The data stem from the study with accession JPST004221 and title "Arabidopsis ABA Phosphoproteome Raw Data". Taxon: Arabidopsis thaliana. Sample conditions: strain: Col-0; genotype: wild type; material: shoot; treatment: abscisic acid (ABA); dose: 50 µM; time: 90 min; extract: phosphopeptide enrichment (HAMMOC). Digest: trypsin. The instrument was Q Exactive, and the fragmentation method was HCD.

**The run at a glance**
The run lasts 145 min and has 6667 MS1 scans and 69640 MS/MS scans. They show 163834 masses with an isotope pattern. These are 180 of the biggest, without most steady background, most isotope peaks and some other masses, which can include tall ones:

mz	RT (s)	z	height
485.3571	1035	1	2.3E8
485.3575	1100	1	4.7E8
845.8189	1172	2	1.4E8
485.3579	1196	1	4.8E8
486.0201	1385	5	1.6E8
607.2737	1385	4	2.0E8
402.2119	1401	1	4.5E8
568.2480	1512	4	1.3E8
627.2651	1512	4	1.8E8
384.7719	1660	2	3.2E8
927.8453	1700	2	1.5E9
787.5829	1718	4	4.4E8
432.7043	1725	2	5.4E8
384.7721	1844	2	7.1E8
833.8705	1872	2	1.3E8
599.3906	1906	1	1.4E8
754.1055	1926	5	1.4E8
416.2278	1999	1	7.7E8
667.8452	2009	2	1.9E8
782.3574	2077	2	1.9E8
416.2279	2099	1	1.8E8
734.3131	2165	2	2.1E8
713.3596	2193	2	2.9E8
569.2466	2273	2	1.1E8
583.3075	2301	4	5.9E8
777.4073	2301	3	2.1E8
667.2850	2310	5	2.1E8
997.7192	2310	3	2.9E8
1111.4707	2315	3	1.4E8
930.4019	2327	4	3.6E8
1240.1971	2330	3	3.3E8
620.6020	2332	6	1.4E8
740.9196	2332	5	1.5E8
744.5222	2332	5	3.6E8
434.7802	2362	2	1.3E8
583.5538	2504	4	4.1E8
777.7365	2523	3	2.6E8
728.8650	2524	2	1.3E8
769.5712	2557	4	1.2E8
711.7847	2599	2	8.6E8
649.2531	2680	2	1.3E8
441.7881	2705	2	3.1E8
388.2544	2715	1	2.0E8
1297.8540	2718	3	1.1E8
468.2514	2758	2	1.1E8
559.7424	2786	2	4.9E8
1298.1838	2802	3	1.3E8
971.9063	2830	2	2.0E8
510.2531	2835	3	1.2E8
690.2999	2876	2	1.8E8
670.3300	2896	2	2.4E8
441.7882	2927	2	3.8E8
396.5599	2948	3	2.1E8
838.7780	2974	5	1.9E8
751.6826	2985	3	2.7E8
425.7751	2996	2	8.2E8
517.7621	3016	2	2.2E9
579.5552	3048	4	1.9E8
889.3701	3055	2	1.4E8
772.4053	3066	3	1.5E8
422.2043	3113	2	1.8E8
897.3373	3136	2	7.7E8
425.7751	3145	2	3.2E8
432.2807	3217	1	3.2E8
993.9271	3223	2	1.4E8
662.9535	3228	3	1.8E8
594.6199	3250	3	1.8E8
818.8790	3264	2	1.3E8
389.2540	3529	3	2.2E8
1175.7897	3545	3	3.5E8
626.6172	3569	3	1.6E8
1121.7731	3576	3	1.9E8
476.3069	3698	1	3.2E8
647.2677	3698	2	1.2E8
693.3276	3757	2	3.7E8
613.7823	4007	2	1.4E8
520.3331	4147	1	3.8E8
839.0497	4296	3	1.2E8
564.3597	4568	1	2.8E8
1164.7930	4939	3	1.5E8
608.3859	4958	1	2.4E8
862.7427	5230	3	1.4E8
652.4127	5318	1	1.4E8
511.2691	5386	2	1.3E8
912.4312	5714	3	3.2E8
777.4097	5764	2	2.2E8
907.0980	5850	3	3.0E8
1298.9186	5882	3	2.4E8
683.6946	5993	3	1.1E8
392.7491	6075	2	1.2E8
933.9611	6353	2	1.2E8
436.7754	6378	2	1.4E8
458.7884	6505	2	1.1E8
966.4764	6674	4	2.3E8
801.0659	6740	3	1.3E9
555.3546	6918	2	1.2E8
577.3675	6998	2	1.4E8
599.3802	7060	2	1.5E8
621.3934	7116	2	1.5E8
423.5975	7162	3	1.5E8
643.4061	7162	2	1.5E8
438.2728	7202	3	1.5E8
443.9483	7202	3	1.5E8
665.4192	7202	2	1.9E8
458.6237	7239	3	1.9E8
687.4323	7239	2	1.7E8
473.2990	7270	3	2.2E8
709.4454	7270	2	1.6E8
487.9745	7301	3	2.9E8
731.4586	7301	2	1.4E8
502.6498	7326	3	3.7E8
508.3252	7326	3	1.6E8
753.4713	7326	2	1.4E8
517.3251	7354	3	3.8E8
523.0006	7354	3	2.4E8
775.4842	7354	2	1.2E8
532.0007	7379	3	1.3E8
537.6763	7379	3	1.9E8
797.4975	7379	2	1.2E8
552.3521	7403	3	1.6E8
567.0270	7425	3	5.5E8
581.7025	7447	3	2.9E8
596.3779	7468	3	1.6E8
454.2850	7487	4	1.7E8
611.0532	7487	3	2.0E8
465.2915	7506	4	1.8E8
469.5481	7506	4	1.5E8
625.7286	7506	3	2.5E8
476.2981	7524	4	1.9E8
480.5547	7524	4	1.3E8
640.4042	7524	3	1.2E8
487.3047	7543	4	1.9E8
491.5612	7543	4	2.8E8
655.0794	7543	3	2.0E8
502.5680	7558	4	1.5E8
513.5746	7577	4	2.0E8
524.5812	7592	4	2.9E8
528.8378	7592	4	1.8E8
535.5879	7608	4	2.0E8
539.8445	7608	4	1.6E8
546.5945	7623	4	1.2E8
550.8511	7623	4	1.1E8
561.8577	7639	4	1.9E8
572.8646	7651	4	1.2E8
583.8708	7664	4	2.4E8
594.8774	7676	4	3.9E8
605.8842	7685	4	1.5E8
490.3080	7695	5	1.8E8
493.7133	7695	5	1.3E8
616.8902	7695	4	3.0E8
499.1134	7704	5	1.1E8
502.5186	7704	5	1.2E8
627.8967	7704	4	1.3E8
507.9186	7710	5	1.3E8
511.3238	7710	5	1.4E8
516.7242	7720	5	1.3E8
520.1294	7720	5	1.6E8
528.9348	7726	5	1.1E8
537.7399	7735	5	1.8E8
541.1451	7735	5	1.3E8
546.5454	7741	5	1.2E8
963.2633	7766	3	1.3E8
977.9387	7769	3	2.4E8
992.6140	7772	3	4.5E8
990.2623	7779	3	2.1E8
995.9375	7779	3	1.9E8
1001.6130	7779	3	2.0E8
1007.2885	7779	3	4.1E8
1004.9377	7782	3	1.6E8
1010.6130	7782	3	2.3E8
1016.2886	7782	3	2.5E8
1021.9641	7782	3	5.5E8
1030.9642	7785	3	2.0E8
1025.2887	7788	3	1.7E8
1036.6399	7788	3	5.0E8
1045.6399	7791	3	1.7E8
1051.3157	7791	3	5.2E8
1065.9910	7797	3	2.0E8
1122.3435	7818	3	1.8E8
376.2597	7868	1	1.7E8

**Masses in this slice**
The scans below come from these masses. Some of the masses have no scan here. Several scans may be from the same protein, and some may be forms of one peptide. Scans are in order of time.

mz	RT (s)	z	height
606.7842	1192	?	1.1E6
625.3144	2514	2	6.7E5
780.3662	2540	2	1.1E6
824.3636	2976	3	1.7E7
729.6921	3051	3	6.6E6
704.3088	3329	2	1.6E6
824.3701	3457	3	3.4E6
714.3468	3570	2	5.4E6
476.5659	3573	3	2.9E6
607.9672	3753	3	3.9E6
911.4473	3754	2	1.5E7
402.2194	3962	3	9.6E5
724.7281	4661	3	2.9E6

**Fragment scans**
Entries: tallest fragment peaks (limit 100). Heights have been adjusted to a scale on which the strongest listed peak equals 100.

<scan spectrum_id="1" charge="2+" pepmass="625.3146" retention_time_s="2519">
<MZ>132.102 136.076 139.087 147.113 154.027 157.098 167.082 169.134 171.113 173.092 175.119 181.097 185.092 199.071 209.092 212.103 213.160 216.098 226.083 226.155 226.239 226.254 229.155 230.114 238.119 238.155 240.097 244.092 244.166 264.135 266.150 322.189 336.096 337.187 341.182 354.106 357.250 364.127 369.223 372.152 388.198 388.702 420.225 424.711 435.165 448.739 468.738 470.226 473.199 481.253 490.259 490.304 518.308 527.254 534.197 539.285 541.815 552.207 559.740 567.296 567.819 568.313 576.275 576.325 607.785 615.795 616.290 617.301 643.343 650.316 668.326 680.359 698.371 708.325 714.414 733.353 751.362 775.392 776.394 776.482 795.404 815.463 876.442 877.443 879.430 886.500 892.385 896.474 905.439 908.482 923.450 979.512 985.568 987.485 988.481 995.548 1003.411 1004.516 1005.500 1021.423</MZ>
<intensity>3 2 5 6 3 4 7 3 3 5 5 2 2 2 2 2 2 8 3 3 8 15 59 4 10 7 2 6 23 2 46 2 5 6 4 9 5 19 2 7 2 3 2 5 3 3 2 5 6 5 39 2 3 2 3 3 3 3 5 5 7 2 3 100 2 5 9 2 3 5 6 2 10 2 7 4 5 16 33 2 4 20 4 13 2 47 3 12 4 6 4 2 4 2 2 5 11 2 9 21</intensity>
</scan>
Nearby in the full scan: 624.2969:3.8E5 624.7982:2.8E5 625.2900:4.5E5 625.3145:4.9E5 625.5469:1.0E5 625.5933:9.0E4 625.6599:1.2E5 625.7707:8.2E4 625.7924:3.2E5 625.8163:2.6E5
What each peak is: 147.113 y1; 167.082 b2-H3PO4; 226.155 y2-H2O; 244.166 y2; 266.150 b3-H3PO4; 337.187 b4-H3PO4; 357.250 y3; 364.127 b3; 435.165 b4; 539.285 b6-H3PO4; 541.815 y10^2+; 576.325 prec-H3PO4^2+; 714.414 y6; 795.404 b8-H3PO4; 815.463 y7; 886.500 y8; 908.482 b9-H3PO4; 985.568 y9
Sequence: S[+79.9663]PVATTQQLPK [near certain]

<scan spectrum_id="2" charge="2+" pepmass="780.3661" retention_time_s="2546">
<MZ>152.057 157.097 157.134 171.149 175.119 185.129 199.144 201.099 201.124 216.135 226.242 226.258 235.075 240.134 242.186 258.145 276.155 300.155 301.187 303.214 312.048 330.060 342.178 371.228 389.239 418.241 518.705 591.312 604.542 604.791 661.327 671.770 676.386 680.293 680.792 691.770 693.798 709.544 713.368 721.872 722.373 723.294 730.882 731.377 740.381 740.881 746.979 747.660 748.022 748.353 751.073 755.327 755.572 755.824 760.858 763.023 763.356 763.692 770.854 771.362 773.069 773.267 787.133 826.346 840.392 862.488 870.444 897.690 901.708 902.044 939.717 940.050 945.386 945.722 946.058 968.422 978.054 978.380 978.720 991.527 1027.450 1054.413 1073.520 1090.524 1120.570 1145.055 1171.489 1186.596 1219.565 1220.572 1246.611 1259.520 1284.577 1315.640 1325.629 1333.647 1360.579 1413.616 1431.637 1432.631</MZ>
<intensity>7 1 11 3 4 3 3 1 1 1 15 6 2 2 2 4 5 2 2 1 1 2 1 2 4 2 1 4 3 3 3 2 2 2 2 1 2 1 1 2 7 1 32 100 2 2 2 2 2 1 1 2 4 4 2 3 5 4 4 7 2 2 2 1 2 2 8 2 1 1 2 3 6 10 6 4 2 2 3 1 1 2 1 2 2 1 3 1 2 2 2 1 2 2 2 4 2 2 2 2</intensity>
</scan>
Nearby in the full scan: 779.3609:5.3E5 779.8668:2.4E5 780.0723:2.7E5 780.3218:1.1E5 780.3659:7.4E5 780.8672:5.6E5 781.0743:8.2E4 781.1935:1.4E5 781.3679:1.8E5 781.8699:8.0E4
What each peak is: 216.135 b2; 258.145 y2-H2O; 276.155 y2; 342.178 b4-H3PO4; 371.228 y3-H2O; 389.239 y3; 676.386 y6; 731.377 prec-H3PO4^2+; 771.362 prec-H2O^2+; 862.488 y8; 991.527 y9; 1054.413 b10-H2O; 1073.520 b11-H3PO4; 1120.570 y10; 1171.489 b11; 1186.596 b12-H3PO4; 1246.611 y12-H3PO4; 1284.577 b12; 1315.640 b13-H3PO4; 1333.647 y13-H3PO4; 1413.616 b13; 1431.637 y13; 1432.631 y13 isotope
Sequence: KSGS[+79.9663]EESVSTVLEK [very likely]

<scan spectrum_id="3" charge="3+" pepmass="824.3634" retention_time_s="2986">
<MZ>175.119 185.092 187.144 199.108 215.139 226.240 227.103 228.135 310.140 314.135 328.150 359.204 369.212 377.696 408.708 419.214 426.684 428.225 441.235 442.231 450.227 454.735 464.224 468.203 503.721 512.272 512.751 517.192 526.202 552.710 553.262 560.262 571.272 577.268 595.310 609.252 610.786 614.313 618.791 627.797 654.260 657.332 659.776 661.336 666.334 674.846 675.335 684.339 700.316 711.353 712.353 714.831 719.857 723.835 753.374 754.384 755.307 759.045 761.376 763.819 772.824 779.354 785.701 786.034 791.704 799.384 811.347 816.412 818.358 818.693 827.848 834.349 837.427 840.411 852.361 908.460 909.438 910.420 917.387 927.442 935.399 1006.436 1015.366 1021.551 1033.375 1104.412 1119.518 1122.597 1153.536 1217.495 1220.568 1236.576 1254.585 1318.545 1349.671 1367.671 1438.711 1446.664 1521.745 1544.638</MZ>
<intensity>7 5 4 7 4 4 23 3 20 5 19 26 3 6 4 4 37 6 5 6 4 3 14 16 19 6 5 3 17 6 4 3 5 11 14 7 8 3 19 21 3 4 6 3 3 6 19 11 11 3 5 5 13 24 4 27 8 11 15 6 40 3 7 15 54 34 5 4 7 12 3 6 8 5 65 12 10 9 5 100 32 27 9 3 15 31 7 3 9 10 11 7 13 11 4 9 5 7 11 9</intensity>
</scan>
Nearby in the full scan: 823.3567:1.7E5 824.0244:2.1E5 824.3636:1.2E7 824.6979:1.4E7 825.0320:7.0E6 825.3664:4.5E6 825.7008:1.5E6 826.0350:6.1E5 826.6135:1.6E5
What each peak is: 175.119 y1; 185.092 b2; 187.144 int TL-CO; 199.108 int PT; 215.139 int TL; 227.103 int PE; 228.135 int VQ; 310.140 int PET-H2O; 314.135 b3; 328.150 int PET; 359.204 y3; 377.696 y7-H3PO4^2+; 426.684 y7^2+; 428.225 y4-H3PO4; 441.235 int PETL; 442.231 b4; 464.224 b8^2+; 468.203 y8-H3PO4^2+; 503.721 y9-H3PO4^2+; 512.272 int PETLA; 512.751 b9^2+; 517.192 y8^2+; 526.202 y4; 552.710 y9^2+; 553.262 b5-H2O; 560.262 y10-H3PO4^2+; 571.272 b5; 577.268 b10^2+; 609.252 y10^2+; 610.786 y11-H3PO4^2+; 618.791 b11-H2O^2+; 627.797 b11^2+; 654.260 y5; 657.332 y6-H3PO4; 659.776 y11^2+; 675.335 b12-H2O^2+; 684.339 b12^2+; 700.316 b6; 712.353 int PEKEEV; 719.857 b13^2+; 723.835 y13-H3PO4^2+; 754.384 y7-H3PO4; 755.307 y6; 761.376 b14-H3PO4^2+; 763.819 y13-H2O^2+; 772.824 y13^2+; 791.704 prec-H3PO4^3+; 799.384 b7; 818.358 prec-H2O^3+; 818.693 prec-NH3^3+; 827.848 y14-H2O^2+; 834.349 y7-H2O; 852.361 y7; 909.438 b8-H2O; 910.420 b8-NH3; 927.442 b8; 935.399 y8-H3PO4; 1006.436 y9-H3PO4; 1015.366 y8-H2O; 1033.375 y8; 1104.412 y9; 1119.518 y10-H3PO4; 1153.536 b10; 1217.495 y10; 1220.568 y11-H3PO4; 1236.576 b11-H2O; 1254.585 b11; 1318.545 y11; 1349.671 b12-H2O; 1367.671 b12; 1438.711 b13; 1446.664 y13-H3PO4; 1521.745 b14-H3PO4; 1544.638 y13
Sequence: SPEKEEVQPETLAT[+79.9663]PTQS[+79.9663]PSR [near certain]

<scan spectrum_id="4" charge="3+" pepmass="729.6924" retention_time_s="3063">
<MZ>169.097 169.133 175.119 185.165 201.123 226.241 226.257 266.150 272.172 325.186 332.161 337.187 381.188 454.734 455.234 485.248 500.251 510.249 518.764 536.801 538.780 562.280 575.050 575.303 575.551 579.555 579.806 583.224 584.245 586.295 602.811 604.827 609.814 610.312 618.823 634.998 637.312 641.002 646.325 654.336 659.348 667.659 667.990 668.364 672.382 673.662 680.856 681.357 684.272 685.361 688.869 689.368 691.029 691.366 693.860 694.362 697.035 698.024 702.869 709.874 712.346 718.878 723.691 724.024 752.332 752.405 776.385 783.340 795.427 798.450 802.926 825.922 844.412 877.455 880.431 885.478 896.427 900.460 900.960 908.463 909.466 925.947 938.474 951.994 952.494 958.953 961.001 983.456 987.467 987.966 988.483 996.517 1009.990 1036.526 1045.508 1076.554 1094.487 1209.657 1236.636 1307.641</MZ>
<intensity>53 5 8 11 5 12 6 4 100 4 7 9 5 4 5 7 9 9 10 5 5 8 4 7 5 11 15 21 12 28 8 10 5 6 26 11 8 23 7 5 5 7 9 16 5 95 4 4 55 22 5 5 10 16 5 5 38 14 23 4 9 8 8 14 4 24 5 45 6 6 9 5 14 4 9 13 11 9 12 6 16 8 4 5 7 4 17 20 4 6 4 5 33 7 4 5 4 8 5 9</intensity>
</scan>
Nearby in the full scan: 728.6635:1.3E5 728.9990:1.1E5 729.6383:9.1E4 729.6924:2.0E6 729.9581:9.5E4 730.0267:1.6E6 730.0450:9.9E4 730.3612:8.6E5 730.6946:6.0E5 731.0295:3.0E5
What each peak is: 169.097 b2; 175.119 y1; 201.123 int SL; 266.150 b3; 272.172 y2; 325.186 int PVQ; 332.161 int PAY; 337.187 b4; 381.188 int HDK; 485.248 y5-H3PO4; 500.251 b5; 538.780 b10^2+; 583.224 y5; 584.245 int PAYHD; 586.295 y6-H3PO4; 602.811 b11^2+; 637.312 b6; 646.325 b12^2+; 673.662 y18^3+; 684.272 y6; 685.361 y7-H3PO4; 693.860 b13-H2O^2+; 694.362 b13-H2O^2+ isotope; 697.035 prec-H3PO4^3+; 702.869 b13^2+; 712.346 int PAYHDK; 723.691 prec-H2O^3+; 724.024 prec-H2O^3+ isotope; 752.332 b7; 752.405 b14^2+; 783.340 y7; 795.427 y15-H3PO4^2+; 798.450 y8-H3PO4; 802.926 b15^2+; 844.412 y15^2+; 880.431 b8; 885.478 y9-H3PO4; 896.427 y8; 909.466 b18-H3PO4^2+; 925.947 y16^2+; 961.001 y18-H3PO4^2+; 983.456 y9; 996.517 y19-H3PO4^2+; 1009.990 y18^2+; 1045.508 y19^2+; 1076.554 b10; 1094.487 y10-NH3; 1209.657 y12-H3PO4; 1307.641 y12
Sequence: PAPAYHDKPVQSLVTGSS[+79.9663]PR [very likely]

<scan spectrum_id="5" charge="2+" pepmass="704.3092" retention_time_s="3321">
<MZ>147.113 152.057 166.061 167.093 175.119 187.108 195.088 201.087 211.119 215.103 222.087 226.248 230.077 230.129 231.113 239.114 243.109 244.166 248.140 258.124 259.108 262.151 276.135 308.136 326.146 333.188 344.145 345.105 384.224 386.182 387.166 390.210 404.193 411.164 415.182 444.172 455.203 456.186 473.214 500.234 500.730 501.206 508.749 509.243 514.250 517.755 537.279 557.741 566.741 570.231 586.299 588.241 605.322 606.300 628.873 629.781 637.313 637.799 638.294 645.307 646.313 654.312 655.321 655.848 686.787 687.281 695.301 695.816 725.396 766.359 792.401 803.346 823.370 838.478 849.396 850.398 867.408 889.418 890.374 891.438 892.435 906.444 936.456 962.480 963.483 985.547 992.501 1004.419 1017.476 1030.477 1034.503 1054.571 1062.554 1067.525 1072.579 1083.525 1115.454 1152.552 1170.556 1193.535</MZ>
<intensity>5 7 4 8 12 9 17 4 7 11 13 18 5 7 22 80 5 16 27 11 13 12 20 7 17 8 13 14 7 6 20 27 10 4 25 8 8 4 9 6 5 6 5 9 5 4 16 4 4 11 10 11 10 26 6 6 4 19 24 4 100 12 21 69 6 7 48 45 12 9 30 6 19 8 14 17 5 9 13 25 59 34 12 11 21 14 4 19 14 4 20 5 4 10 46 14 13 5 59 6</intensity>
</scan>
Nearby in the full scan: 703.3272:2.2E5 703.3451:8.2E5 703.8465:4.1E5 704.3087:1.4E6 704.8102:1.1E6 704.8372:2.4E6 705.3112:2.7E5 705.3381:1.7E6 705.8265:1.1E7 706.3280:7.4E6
What each peak is: 175.119 y1; 248.140 a2; 258.124 b2-H2O; 259.108 b2-NH3; 262.151 y2; 276.135 b2; 333.188 y3; 386.182 b3-H2O; 387.166 b3-NH3; 390.210 y4; 404.193 b3; 501.206 b4-NH3; 517.755 y10-H3PO4^2+; 537.279 y5; 557.741 y10-H2O^2+; 566.741 y10^2+; 588.241 b5-NH3; 606.300 y6-H3PO4; 655.321 prec-H3PO4^2+; 695.301 prec-H2O^2+; 792.401 y8-H3PO4; 803.346 y7; 890.374 y8; 906.444 y9-H3PO4; 1004.419 y9; 1034.503 y10-H3PO4; 1115.454 y10-NH3
Sequence: QFQNSVS[+79.9663]FGASR [near certain]
Apparently also in the isolation window: DVEAVPGEGFQTR (2+, m/z 702.84): 215.103 b2; 344.145 b3; 415.182 b4; 514.250 b5; 891.438 y8

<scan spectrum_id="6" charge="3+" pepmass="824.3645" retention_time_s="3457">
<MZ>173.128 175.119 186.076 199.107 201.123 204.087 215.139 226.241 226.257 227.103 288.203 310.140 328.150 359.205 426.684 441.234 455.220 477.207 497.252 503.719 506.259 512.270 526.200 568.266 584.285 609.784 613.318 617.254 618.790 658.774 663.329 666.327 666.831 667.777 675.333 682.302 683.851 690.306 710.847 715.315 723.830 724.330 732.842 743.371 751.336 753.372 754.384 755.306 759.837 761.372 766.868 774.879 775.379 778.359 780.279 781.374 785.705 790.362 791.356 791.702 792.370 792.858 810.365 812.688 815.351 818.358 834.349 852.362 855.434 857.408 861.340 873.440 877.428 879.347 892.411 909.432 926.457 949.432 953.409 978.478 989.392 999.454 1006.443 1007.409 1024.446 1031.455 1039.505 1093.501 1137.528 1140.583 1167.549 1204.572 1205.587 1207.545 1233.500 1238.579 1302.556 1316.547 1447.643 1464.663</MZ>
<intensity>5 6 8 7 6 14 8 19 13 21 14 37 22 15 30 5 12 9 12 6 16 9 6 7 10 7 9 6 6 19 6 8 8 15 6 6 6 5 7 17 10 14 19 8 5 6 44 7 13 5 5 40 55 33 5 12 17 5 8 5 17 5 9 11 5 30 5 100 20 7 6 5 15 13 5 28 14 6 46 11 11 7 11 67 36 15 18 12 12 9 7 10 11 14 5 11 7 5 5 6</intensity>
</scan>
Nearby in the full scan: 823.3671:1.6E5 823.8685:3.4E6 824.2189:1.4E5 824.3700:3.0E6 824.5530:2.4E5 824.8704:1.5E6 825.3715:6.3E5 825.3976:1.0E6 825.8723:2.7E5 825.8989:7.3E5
The same precursor as scan 3, but 8 min later. A modification may sit on another residue here, which would move the fragments between the two sites. Shared peaks include scan 3's y1, y3, y4, y6, y7 and y7^2+.
What each peak is: 175.119 y1; 199.107 int TP; 215.139 int TL; 227.103 int PE; 310.140 int PET-H2O; 328.150 int PET; 359.205 y3; 426.684 y7^2+; 441.234 int PETL; 455.220 b8-H3PO4^2+; 477.207 y8^2+; 503.719 y9-H2O^2+; 512.270 int PETLA; 526.200 y4; 568.266 b10-H3PO4^2+; 613.318 int PETLAT; 617.254 b10^2+; 618.790 b11-H3PO4^2+; 658.774 b11-H2O^2+; 667.777 b11^2+; 675.333 b12-H3PO4^2+; 682.302 b6-H3PO4; 683.851 y13-H3PO4^2+; 710.847 b13-H3PO4^2+; 715.315 b12-H2O^2+; 723.830 y13-H2O^2+; 724.330 b12^2+; 732.842 y13^2+; 751.336 b13-NH3^2+; 754.384 y7-H3PO4; 755.306 y6; 759.837 b13^2+; 761.372 b14-H3PO4^2+; 780.279 b6; 781.374 b7-H3PO4; 791.702 prec-H3PO4^3+; 810.365 b14^2+; 818.358 prec-H2O^3+; 834.349 y7-H2O; 852.362 y7; 855.434 y8-H3PO4; 861.340 b7-H2O; 879.347 b7; 926.457 y9-H3PO4; 953.409 y8; 989.392 b8-H2O; 1006.443 y9-H2O; 1007.409 b8; 1024.446 y9; 1039.505 y18^2+; 1137.528 y10; 1140.583 y11-H3PO4; 1233.500 b10; 1238.579 y11; 1316.547 b11-H2O; 1447.643 b12; 1464.663 y13
Sequence: S[+79.9663]PEKEEVQPETLATPTQS[+79.9663]PSR [near certain]

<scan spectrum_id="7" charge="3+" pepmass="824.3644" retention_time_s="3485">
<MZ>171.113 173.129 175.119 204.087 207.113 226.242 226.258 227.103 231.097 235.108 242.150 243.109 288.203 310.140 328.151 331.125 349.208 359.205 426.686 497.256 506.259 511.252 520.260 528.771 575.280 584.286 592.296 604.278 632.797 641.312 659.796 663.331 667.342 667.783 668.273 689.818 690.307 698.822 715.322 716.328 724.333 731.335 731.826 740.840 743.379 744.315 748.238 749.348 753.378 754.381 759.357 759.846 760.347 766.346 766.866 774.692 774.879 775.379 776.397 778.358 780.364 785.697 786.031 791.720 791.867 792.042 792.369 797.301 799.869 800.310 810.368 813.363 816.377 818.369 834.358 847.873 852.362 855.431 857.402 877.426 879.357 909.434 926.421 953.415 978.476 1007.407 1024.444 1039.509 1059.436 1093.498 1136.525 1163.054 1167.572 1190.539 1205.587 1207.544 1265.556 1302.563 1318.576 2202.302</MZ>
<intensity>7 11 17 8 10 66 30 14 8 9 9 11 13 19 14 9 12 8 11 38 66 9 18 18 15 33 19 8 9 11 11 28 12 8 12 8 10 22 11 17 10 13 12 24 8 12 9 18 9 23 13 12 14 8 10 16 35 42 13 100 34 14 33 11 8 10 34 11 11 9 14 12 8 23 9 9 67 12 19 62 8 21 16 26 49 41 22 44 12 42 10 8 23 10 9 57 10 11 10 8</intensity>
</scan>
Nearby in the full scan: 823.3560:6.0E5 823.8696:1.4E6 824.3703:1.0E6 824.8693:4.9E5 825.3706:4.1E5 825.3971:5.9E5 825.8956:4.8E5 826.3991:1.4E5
What each peak is: 175.119 y1; 310.140 int PET-H2O; 328.151 int PET; 359.205 y3; 426.686 y7^2+; 667.783 b11^2+; 715.322 b12-H2O^2+; 724.333 b12^2+; 754.381 y7-H3PO4; 759.846 b13^2+; 760.347 b13^2+ isotope; 791.720 prec-H3PO4^3+; 810.368 b14^2+; 818.369 prec-H2O^3+; 834.358 y7-H2O; 852.362 y7; 855.431 y8-H3PO4; 879.357 b7; 909.434 b8-H3PO4; 953.415 y8; 1007.407 b8; 1024.444 y9; 1039.509 y18^2+
Sequence: S[+79.9663]PEKEEVQPETLATPT[+79.9663]QSPSR [toss-up]; alternatively S[+79.9663]PEKEEVQPETLATPTQS[+79.9663]PSR [toss-up]
Positional isomers that this scan does not fully resolve.

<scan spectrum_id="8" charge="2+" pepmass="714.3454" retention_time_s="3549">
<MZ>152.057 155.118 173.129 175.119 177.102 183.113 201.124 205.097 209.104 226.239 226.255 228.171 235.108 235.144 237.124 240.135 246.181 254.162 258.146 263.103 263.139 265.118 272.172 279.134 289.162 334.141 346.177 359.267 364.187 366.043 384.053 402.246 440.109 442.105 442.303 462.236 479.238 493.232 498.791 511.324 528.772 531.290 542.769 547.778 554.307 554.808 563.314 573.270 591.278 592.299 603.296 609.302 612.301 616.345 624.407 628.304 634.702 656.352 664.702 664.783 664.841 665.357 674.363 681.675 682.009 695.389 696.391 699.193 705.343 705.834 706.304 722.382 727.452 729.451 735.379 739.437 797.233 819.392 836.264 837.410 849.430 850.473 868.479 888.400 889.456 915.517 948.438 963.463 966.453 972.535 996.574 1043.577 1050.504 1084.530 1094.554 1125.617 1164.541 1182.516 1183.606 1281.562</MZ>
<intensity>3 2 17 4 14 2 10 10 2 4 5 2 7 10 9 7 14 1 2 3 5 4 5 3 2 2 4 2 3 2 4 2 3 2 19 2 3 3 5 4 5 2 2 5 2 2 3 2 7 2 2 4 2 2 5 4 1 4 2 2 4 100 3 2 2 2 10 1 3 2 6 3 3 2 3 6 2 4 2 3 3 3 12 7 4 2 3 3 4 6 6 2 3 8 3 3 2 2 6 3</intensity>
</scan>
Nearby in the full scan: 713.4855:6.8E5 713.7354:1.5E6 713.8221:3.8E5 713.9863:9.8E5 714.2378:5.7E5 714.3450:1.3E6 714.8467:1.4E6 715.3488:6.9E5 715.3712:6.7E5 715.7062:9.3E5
What each peak is: 177.102 a2; 205.097 b2; 228.171 y2-H2O; 240.135 int EK-H2O; 246.181 y2; 258.146 int EK; 334.141 b3; 442.303 y4; 462.236 b4; 493.232 b9-H3PO4^2+; 498.791 y9-H3PO4^2+; 511.324 y5-H3PO4; 542.769 b10-H3PO4^2+; 547.778 y9^2+; 563.314 y10-H3PO4^2+; 573.270 b5-H2O; 591.278 b5; 592.299 b11-H3PO4^2+; 603.296 y10-H2O^2+; 609.302 y5; 612.301 y10^2+; 624.407 y6-H3PO4; 665.357 prec-H3PO4^2+; 705.343 prec-H2O^2+; 705.834 prec-NH3^2+; 706.304 b6; 722.382 y6; 739.437 y7-H3PO4; 819.392 b7; 837.410 y7; 868.479 y8-H3PO4; 948.438 y8-H2O; 966.453 y8; 996.574 y9-H3PO4; 1084.530 b10-H3PO4; 1094.554 y9; 1125.617 y10-H3PO4; 1182.516 b10; 1183.606 b11-H3PO4
Sequence: GFEKEDLS[+79.9663]PVVK [near certain]

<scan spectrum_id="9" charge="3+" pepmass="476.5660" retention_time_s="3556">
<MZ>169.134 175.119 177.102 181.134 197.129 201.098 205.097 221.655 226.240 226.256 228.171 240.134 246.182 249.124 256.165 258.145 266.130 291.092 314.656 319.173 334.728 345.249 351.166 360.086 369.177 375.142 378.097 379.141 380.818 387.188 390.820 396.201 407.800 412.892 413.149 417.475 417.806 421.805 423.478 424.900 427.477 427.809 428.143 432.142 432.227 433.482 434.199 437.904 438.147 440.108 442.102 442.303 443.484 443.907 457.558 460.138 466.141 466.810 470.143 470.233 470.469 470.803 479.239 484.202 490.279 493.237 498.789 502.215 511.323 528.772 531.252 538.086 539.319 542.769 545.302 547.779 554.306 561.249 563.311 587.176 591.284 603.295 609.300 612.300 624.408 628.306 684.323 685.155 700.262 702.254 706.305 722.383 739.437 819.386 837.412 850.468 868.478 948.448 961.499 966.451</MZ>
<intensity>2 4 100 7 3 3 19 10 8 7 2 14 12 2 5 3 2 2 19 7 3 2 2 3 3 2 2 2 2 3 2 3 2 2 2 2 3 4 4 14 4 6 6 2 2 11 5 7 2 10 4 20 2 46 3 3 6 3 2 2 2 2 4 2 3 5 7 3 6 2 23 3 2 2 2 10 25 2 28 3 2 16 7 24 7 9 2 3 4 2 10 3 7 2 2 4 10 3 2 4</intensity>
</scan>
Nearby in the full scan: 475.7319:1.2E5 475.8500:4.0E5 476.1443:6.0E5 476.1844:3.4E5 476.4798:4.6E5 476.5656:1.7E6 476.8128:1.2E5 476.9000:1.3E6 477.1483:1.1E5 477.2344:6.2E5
The same neutral mass as scan 8, at another charge and at about the same time. Shared peaks include scan 8's y2, y4, y5, y6, y7, y8, y9^2+ and y10^2+.
What each peak is: 169.134 int PV-CO; 177.102 a2; 197.129 int PV; 205.097 b2; 221.655 y4^2+; 228.171 y2-H2O; 240.134 int EK-H2O; 246.182 y2; 256.165 y5-H3PO4^2+; 258.145 int EK; 345.249 y3; 369.177 int EKE-H2O; 387.188 int EKE; 442.303 y4; 443.907 prec-H3PO4^3+; 457.558 y11^3+; 493.237 b9-H3PO4^2+; 498.789 y9-H3PO4^2+; 502.215 int EKED; 511.323 y5-H3PO4; 542.769 b10-H3PO4^2+; 547.779 y9^2+; 563.311 y10-H3PO4^2+; 603.295 y10-H2O^2+; 609.300 y5; 612.300 y10^2+; 624.408 y6-H3PO4; 706.305 b6; 722.383 y6; 739.437 y7-H3PO4; 819.386 b7; 837.412 y7; 868.478 y8-H3PO4; 948.448 y8-H2O; 966.451 y8
Sequence: GFEKEDLS[+79.9663]PVVK [near certain]

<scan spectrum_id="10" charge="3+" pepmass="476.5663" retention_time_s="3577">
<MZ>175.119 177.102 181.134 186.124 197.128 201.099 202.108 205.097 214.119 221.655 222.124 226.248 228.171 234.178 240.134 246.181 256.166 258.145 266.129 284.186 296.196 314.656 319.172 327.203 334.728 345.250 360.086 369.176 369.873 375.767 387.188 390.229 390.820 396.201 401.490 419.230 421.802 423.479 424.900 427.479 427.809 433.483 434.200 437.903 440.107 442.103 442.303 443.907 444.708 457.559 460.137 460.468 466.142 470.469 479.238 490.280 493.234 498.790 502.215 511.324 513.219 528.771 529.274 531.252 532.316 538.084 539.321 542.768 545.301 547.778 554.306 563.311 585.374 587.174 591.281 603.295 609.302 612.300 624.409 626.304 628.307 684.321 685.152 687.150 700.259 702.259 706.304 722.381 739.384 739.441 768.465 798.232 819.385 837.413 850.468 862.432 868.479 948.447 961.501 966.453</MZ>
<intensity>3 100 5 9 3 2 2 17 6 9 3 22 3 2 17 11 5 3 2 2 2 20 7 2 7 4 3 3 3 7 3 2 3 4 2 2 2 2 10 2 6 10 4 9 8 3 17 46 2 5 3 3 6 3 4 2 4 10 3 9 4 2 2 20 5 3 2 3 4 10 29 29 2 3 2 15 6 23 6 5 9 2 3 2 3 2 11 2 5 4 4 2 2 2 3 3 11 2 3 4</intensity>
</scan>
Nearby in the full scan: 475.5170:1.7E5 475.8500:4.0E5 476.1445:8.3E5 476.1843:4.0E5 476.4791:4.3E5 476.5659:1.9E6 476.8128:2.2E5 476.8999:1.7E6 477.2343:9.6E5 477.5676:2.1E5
Same neutral mass as scan 8, at another charge and at about the same time. Recurring here: scan 8's y2, y4, y5, y6, y7, y8, y9^2+ and y10^2+.
What each peak is: 177.102 a2; 197.128 int PV; 205.097 b2; 221.655 y4^2+; 228.171 y2-H2O; 240.134 int EK-H2O; 246.181 y2; 256.166 y5-H3PO4^2+; 258.145 int EK; 296.196 int PVV; 345.250 y3; 369.176 int EKE-H2O; 387.188 int EKE; 442.303 y4; 443.907 prec-H3PO4^3+; 444.708 b8-H3PO4^2+; 457.559 y11^3+; 493.234 b9-H3PO4^2+; 498.790 y9-H3PO4^2+; 502.215 int EKED; 511.324 y5-H3PO4; 542.768 b10-H3PO4^2+; 547.778 y9^2+; 563.311 y10-H3PO4^2+; 591.281 b5; 603.295 y10-H2O^2+; 609.302 y5; 612.300 y10^2+; 624.409 y6-H3PO4; 706.304 b6; 722.381 y6; 739.441 y7-H3PO4; 819.385 b7; 837.413 y7; 868.479 y8-H3PO4; 948.447 y8-H2O; 966.453 y8
Sequence: GFEKEDLS[+79.9663]PVVK [near certain]

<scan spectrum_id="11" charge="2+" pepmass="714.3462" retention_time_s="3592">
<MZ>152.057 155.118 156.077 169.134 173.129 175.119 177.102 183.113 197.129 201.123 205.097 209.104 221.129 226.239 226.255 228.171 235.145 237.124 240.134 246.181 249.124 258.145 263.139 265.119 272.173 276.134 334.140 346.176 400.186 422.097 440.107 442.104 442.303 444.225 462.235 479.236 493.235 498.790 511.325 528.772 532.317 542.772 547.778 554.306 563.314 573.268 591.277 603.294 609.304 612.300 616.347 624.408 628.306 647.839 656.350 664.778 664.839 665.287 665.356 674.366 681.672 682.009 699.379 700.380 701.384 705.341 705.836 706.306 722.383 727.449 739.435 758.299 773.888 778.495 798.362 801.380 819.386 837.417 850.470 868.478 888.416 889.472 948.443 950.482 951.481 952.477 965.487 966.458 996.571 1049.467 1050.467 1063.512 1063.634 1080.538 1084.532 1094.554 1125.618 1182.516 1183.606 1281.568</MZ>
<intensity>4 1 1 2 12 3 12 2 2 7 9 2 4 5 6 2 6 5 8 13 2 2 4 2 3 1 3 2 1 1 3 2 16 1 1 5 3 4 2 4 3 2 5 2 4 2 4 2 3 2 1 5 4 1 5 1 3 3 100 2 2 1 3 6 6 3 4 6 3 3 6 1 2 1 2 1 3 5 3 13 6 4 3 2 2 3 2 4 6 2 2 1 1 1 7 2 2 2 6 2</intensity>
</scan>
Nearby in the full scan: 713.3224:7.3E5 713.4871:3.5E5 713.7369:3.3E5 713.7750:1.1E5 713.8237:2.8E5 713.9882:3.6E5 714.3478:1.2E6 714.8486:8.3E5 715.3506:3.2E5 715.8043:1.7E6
Same neutral mass as scan 10, in a different charge state and at about the same time. The peaks in common include that scan's y2, y4, y5, y6, y7, y8, y9^2+ and y10^2+.
What each peak is: 169.134 int PV-CO; 177.102 a2; 197.129 int PV; 205.097 b2; 228.171 y2-H2O; 240.134 int EK-H2O; 246.181 y2; 258.145 int EK; 334.140 b3; 442.303 y4; 444.225 b4-H2O; 462.235 b4; 493.235 b9-H3PO4^2+; 498.790 y9-H3PO4^2+; 511.325 y5-H3PO4; 542.772 b10-H3PO4^2+; 547.778 y9^2+; 563.314 y10-H3PO4^2+; 573.268 b5-H2O; 591.277 b5; 603.294 y10-H2O^2+; 609.304 y5; 612.300 y10^2+; 624.408 y6-H3PO4; 665.356 prec-H3PO4^2+; 705.341 prec-H2O^2+; 705.836 prec-NH3^2+; 706.306 b6; 722.383 y6; 739.435 y7-H3PO4; 801.380 b7-H2O; 819.386 b7; 837.417 y7; 868.478 y8-H3PO4; 888.416 b8-H3PO4; 948.443 y8-H2O; 966.458 y8; 996.571 y9-H3PO4; 1084.532 b10-H3PO4; 1094.554 y9; 1125.618 y10-H3PO4; 1182.516 b10; 1183.606 b11-H3PO4; 1281.568 b11
Sequence: GFEKEDLS[+79.9663]PVVK [near certain]

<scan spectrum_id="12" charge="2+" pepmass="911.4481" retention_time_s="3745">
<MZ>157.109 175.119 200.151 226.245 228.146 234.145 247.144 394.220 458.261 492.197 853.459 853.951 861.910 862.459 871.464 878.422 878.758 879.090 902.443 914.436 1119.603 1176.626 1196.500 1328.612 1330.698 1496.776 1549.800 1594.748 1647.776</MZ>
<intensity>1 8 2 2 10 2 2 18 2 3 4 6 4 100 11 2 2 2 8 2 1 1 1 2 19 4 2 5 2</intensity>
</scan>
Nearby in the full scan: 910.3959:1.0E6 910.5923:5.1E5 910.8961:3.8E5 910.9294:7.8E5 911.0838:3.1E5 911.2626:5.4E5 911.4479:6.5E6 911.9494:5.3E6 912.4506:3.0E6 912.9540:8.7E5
What each peak is: 157.109 y1-H2O; 175.119 y1; 200.151 a2; 228.146 b2; 394.220 b4-H3PO4; 492.197 b4; 862.459 prec-H3PO4^2+; 902.443 prec-H2O^2+; 1119.603 y11; 1176.626 y12; 1330.698 y14; 1496.776 y16-H3PO4; 1549.800 b17-H3PO4; 1594.748 y16; 1647.776 b17
Sequence: RAPS[+79.9663]PGGGSSTIVTLADR [very likely]

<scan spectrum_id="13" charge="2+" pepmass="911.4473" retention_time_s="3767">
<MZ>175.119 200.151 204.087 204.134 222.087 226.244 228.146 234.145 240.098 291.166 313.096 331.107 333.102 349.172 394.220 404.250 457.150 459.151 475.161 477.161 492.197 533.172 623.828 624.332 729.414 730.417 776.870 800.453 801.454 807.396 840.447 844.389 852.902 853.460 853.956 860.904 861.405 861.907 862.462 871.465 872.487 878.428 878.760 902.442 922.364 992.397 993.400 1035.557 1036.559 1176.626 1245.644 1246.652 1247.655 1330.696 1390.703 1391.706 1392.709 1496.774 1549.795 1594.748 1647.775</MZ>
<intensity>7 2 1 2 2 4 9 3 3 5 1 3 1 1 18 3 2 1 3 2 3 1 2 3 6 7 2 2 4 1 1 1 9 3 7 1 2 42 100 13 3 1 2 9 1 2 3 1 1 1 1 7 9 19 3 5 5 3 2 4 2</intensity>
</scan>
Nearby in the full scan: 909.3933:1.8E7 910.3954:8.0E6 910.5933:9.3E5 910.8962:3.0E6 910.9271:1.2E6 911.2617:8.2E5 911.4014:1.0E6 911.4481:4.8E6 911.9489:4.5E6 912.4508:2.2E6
The same precursor as scan 12 and at about the same time. Recurring here: that scan's b2, b4, b17, y1, y12, y14 and y16.
What each peak is: 175.119 y1; 200.151 a2; 228.146 b2; 394.220 b4-H3PO4; 492.197 b4; 862.462 prec-H3PO4^2+; 902.442 prec-H2O^2+; 1176.626 y12; 1330.696 y14; 1496.774 y16-H3PO4; 1549.795 b17-H3PO4; 1594.748 y16; 1647.775 b17
Sequence: RAPS[+79.9663]PGGGSSTIVTLADR [toss-up]

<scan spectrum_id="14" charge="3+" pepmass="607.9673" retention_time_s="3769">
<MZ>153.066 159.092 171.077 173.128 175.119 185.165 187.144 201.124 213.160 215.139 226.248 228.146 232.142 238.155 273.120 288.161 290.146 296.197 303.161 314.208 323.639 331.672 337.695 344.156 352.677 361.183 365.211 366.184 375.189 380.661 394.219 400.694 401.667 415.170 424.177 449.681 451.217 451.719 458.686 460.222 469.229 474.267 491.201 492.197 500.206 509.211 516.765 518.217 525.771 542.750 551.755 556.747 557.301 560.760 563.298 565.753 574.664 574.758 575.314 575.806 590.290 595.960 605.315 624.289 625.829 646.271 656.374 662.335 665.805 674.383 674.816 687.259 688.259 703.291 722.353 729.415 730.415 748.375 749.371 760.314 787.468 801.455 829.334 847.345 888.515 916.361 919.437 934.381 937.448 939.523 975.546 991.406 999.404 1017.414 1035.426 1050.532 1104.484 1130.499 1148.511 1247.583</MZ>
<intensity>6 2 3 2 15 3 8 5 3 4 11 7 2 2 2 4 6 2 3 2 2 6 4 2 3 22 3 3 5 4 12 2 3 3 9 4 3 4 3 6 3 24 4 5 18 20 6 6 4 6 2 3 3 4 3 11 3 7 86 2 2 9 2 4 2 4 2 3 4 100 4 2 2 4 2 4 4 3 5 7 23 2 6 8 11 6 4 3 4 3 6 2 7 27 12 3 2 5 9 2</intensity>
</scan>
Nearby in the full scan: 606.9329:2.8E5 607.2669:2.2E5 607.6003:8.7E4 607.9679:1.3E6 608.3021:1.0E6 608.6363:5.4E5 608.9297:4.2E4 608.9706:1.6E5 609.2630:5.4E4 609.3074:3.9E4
Same neutral mass as scan 12, at another charge and at about the same time. Shared peaks include scan 12's b2, b4 and y1.
What each peak is: 173.128 int VT-CO; 175.119 y1; 185.165 int IV-CO; 187.144 int TI-CO; 201.124 int VT; 213.160 int IV; 215.139 int TI; 228.146 b2; 273.120 y2-NH3; 288.161 y5^2+; 290.146 y2; 296.197 int TIV-H2O; 303.161 b7-H3PO4^2+; 314.208 int TIV; 323.639 b6^2+; 331.672 b8-H3PO4^2+; 337.695 y6^2+; 344.156 y3-NH3; 361.183 y3; 375.189 b9-H3PO4^2+; 380.661 b8^2+; 394.219 b4-H3PO4; 415.170 b9-H2O^2+; 424.177 b9^2+; 458.686 b10-H2O^2+; 469.229 b11-H3PO4^2+; 474.267 y4; 492.197 b4; 509.211 b11-H2O^2+; 518.217 b11^2+; 525.771 b12-H3PO4^2+; 557.301 y5-H2O; 565.753 b12-H2O^2+; 574.758 b12^2+; 575.314 y5; 605.315 b7-H3PO4; 624.289 b13^2+; 625.829 b14-H3PO4^2+; 646.271 b6; 656.374 y6-H2O; 662.335 b8-H3PO4; 665.805 b14-H2O^2+; 674.383 y6; 674.816 b14^2+; 703.291 b7; 722.353 b15-H2O^2+; 749.371 b9-H3PO4; 760.314 b8; 787.468 y7; 829.334 b9-H2O; 847.345 b9; 888.515 y8; 916.361 b10-H2O; 934.381 b10; 937.448 b11-H3PO4; 975.546 y9; 1017.414 b11-H2O; 1035.426 b11; 1050.532 b12-H3PO4; 1130.499 b12-H2O; 1148.511 b12; 1247.583 b13
Sequence: RAPS[+79.9663]PGGGSSTIVTLADR [near certain]

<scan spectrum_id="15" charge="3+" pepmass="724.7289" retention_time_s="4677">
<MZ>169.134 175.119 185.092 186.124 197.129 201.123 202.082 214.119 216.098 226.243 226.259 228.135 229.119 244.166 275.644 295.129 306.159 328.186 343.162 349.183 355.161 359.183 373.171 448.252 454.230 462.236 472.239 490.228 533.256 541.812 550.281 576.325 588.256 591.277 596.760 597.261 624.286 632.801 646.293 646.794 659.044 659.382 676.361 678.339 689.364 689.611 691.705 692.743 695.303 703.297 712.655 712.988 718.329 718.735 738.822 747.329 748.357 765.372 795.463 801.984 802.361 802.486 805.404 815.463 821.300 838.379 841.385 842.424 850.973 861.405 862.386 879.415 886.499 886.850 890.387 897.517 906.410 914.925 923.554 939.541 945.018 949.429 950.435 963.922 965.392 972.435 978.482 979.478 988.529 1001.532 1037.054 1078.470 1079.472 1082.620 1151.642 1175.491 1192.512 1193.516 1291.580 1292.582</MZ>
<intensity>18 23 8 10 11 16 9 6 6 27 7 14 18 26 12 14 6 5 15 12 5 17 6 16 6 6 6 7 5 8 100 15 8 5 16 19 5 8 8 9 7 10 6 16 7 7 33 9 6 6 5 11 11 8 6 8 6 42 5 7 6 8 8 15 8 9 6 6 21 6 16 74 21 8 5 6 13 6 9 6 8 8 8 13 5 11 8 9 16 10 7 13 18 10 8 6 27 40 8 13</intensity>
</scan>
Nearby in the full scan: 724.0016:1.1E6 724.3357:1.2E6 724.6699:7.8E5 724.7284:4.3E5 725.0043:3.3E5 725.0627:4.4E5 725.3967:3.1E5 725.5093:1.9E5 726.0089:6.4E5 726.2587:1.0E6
Against scan 1, this peptide measures about 922.55 Da heavier. Recurring here: that scan's y2, y7, y8 and y10^2+.
What each peak is: 169.134 a2; 197.129 b2; 244.166 y2; 454.230 b5-H2O; 472.239 b5; 541.812 y10^2+; 576.325 y11-H3PO4^2+; 689.364 y12^2+; 691.705 y19^3+; 795.463 b8; 801.984 y15-H3PO4^2+; 802.486 y15-H3PO4^2+ isotope; 815.463 y7; 850.973 y15^2+; 886.499 y8; 923.554 b9; 939.541 y18-H3PO4^2+; 945.018 y17^2+; 988.529 y18^2+; 1037.054 y19^2+; 1082.620 y10; 1151.642 y11-H3PO4
Sequence: VPSSTPLIKS[+79.9663]PVATTQQLPK [near certain]

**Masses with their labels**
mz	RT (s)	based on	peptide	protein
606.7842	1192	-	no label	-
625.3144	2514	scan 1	S[+79.9663]PVATTQQLPK	NUA
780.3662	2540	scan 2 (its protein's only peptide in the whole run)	KSGS[+79.9663]EESVSTVLEK	MIP1 (rests on one peptide)
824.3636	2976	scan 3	SPEKEEVQPETLAT[+79.9663]PTQS[+79.9663]PSR	NUA
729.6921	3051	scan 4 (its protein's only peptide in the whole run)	PAPAYHDKPVQSLVTGSS[+79.9663]PR	T16K5.150 (rests on one peptide)
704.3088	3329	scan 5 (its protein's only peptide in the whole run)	QFQNSVS[+79.9663]FGASR	J domain-containing protein (A0A5S9XZ91) (rests on one peptide)
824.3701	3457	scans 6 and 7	S[+79.9663]PEKEEVQPETLATPTQS[+79.9663]PSR	NUA
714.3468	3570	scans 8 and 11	GFEKEDLS[+79.9663]PVVK	NPF1.2
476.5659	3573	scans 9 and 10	GFEKEDLS[+79.9663]PVVK	NPF1.2
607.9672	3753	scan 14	RAPS[+79.9663]PGGGSSTIVTLADR	NUA
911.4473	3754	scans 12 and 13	RAPS[+79.9663]PGGGSSTIVTLADR	NUA
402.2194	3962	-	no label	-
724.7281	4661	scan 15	VPSSTPLIKS[+79.9663]PVATTQQLPK	NUA

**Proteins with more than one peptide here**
- Scans 1, 3, 6, 7, 12, 14 and 15: 4 peptides of Nuclear-pore anchor (NUA, A4GSN8). These scans cover residues 1657-1676, 1911-1931 and 2019-2036 of its 2093 residues. Scan 13 may belong here too.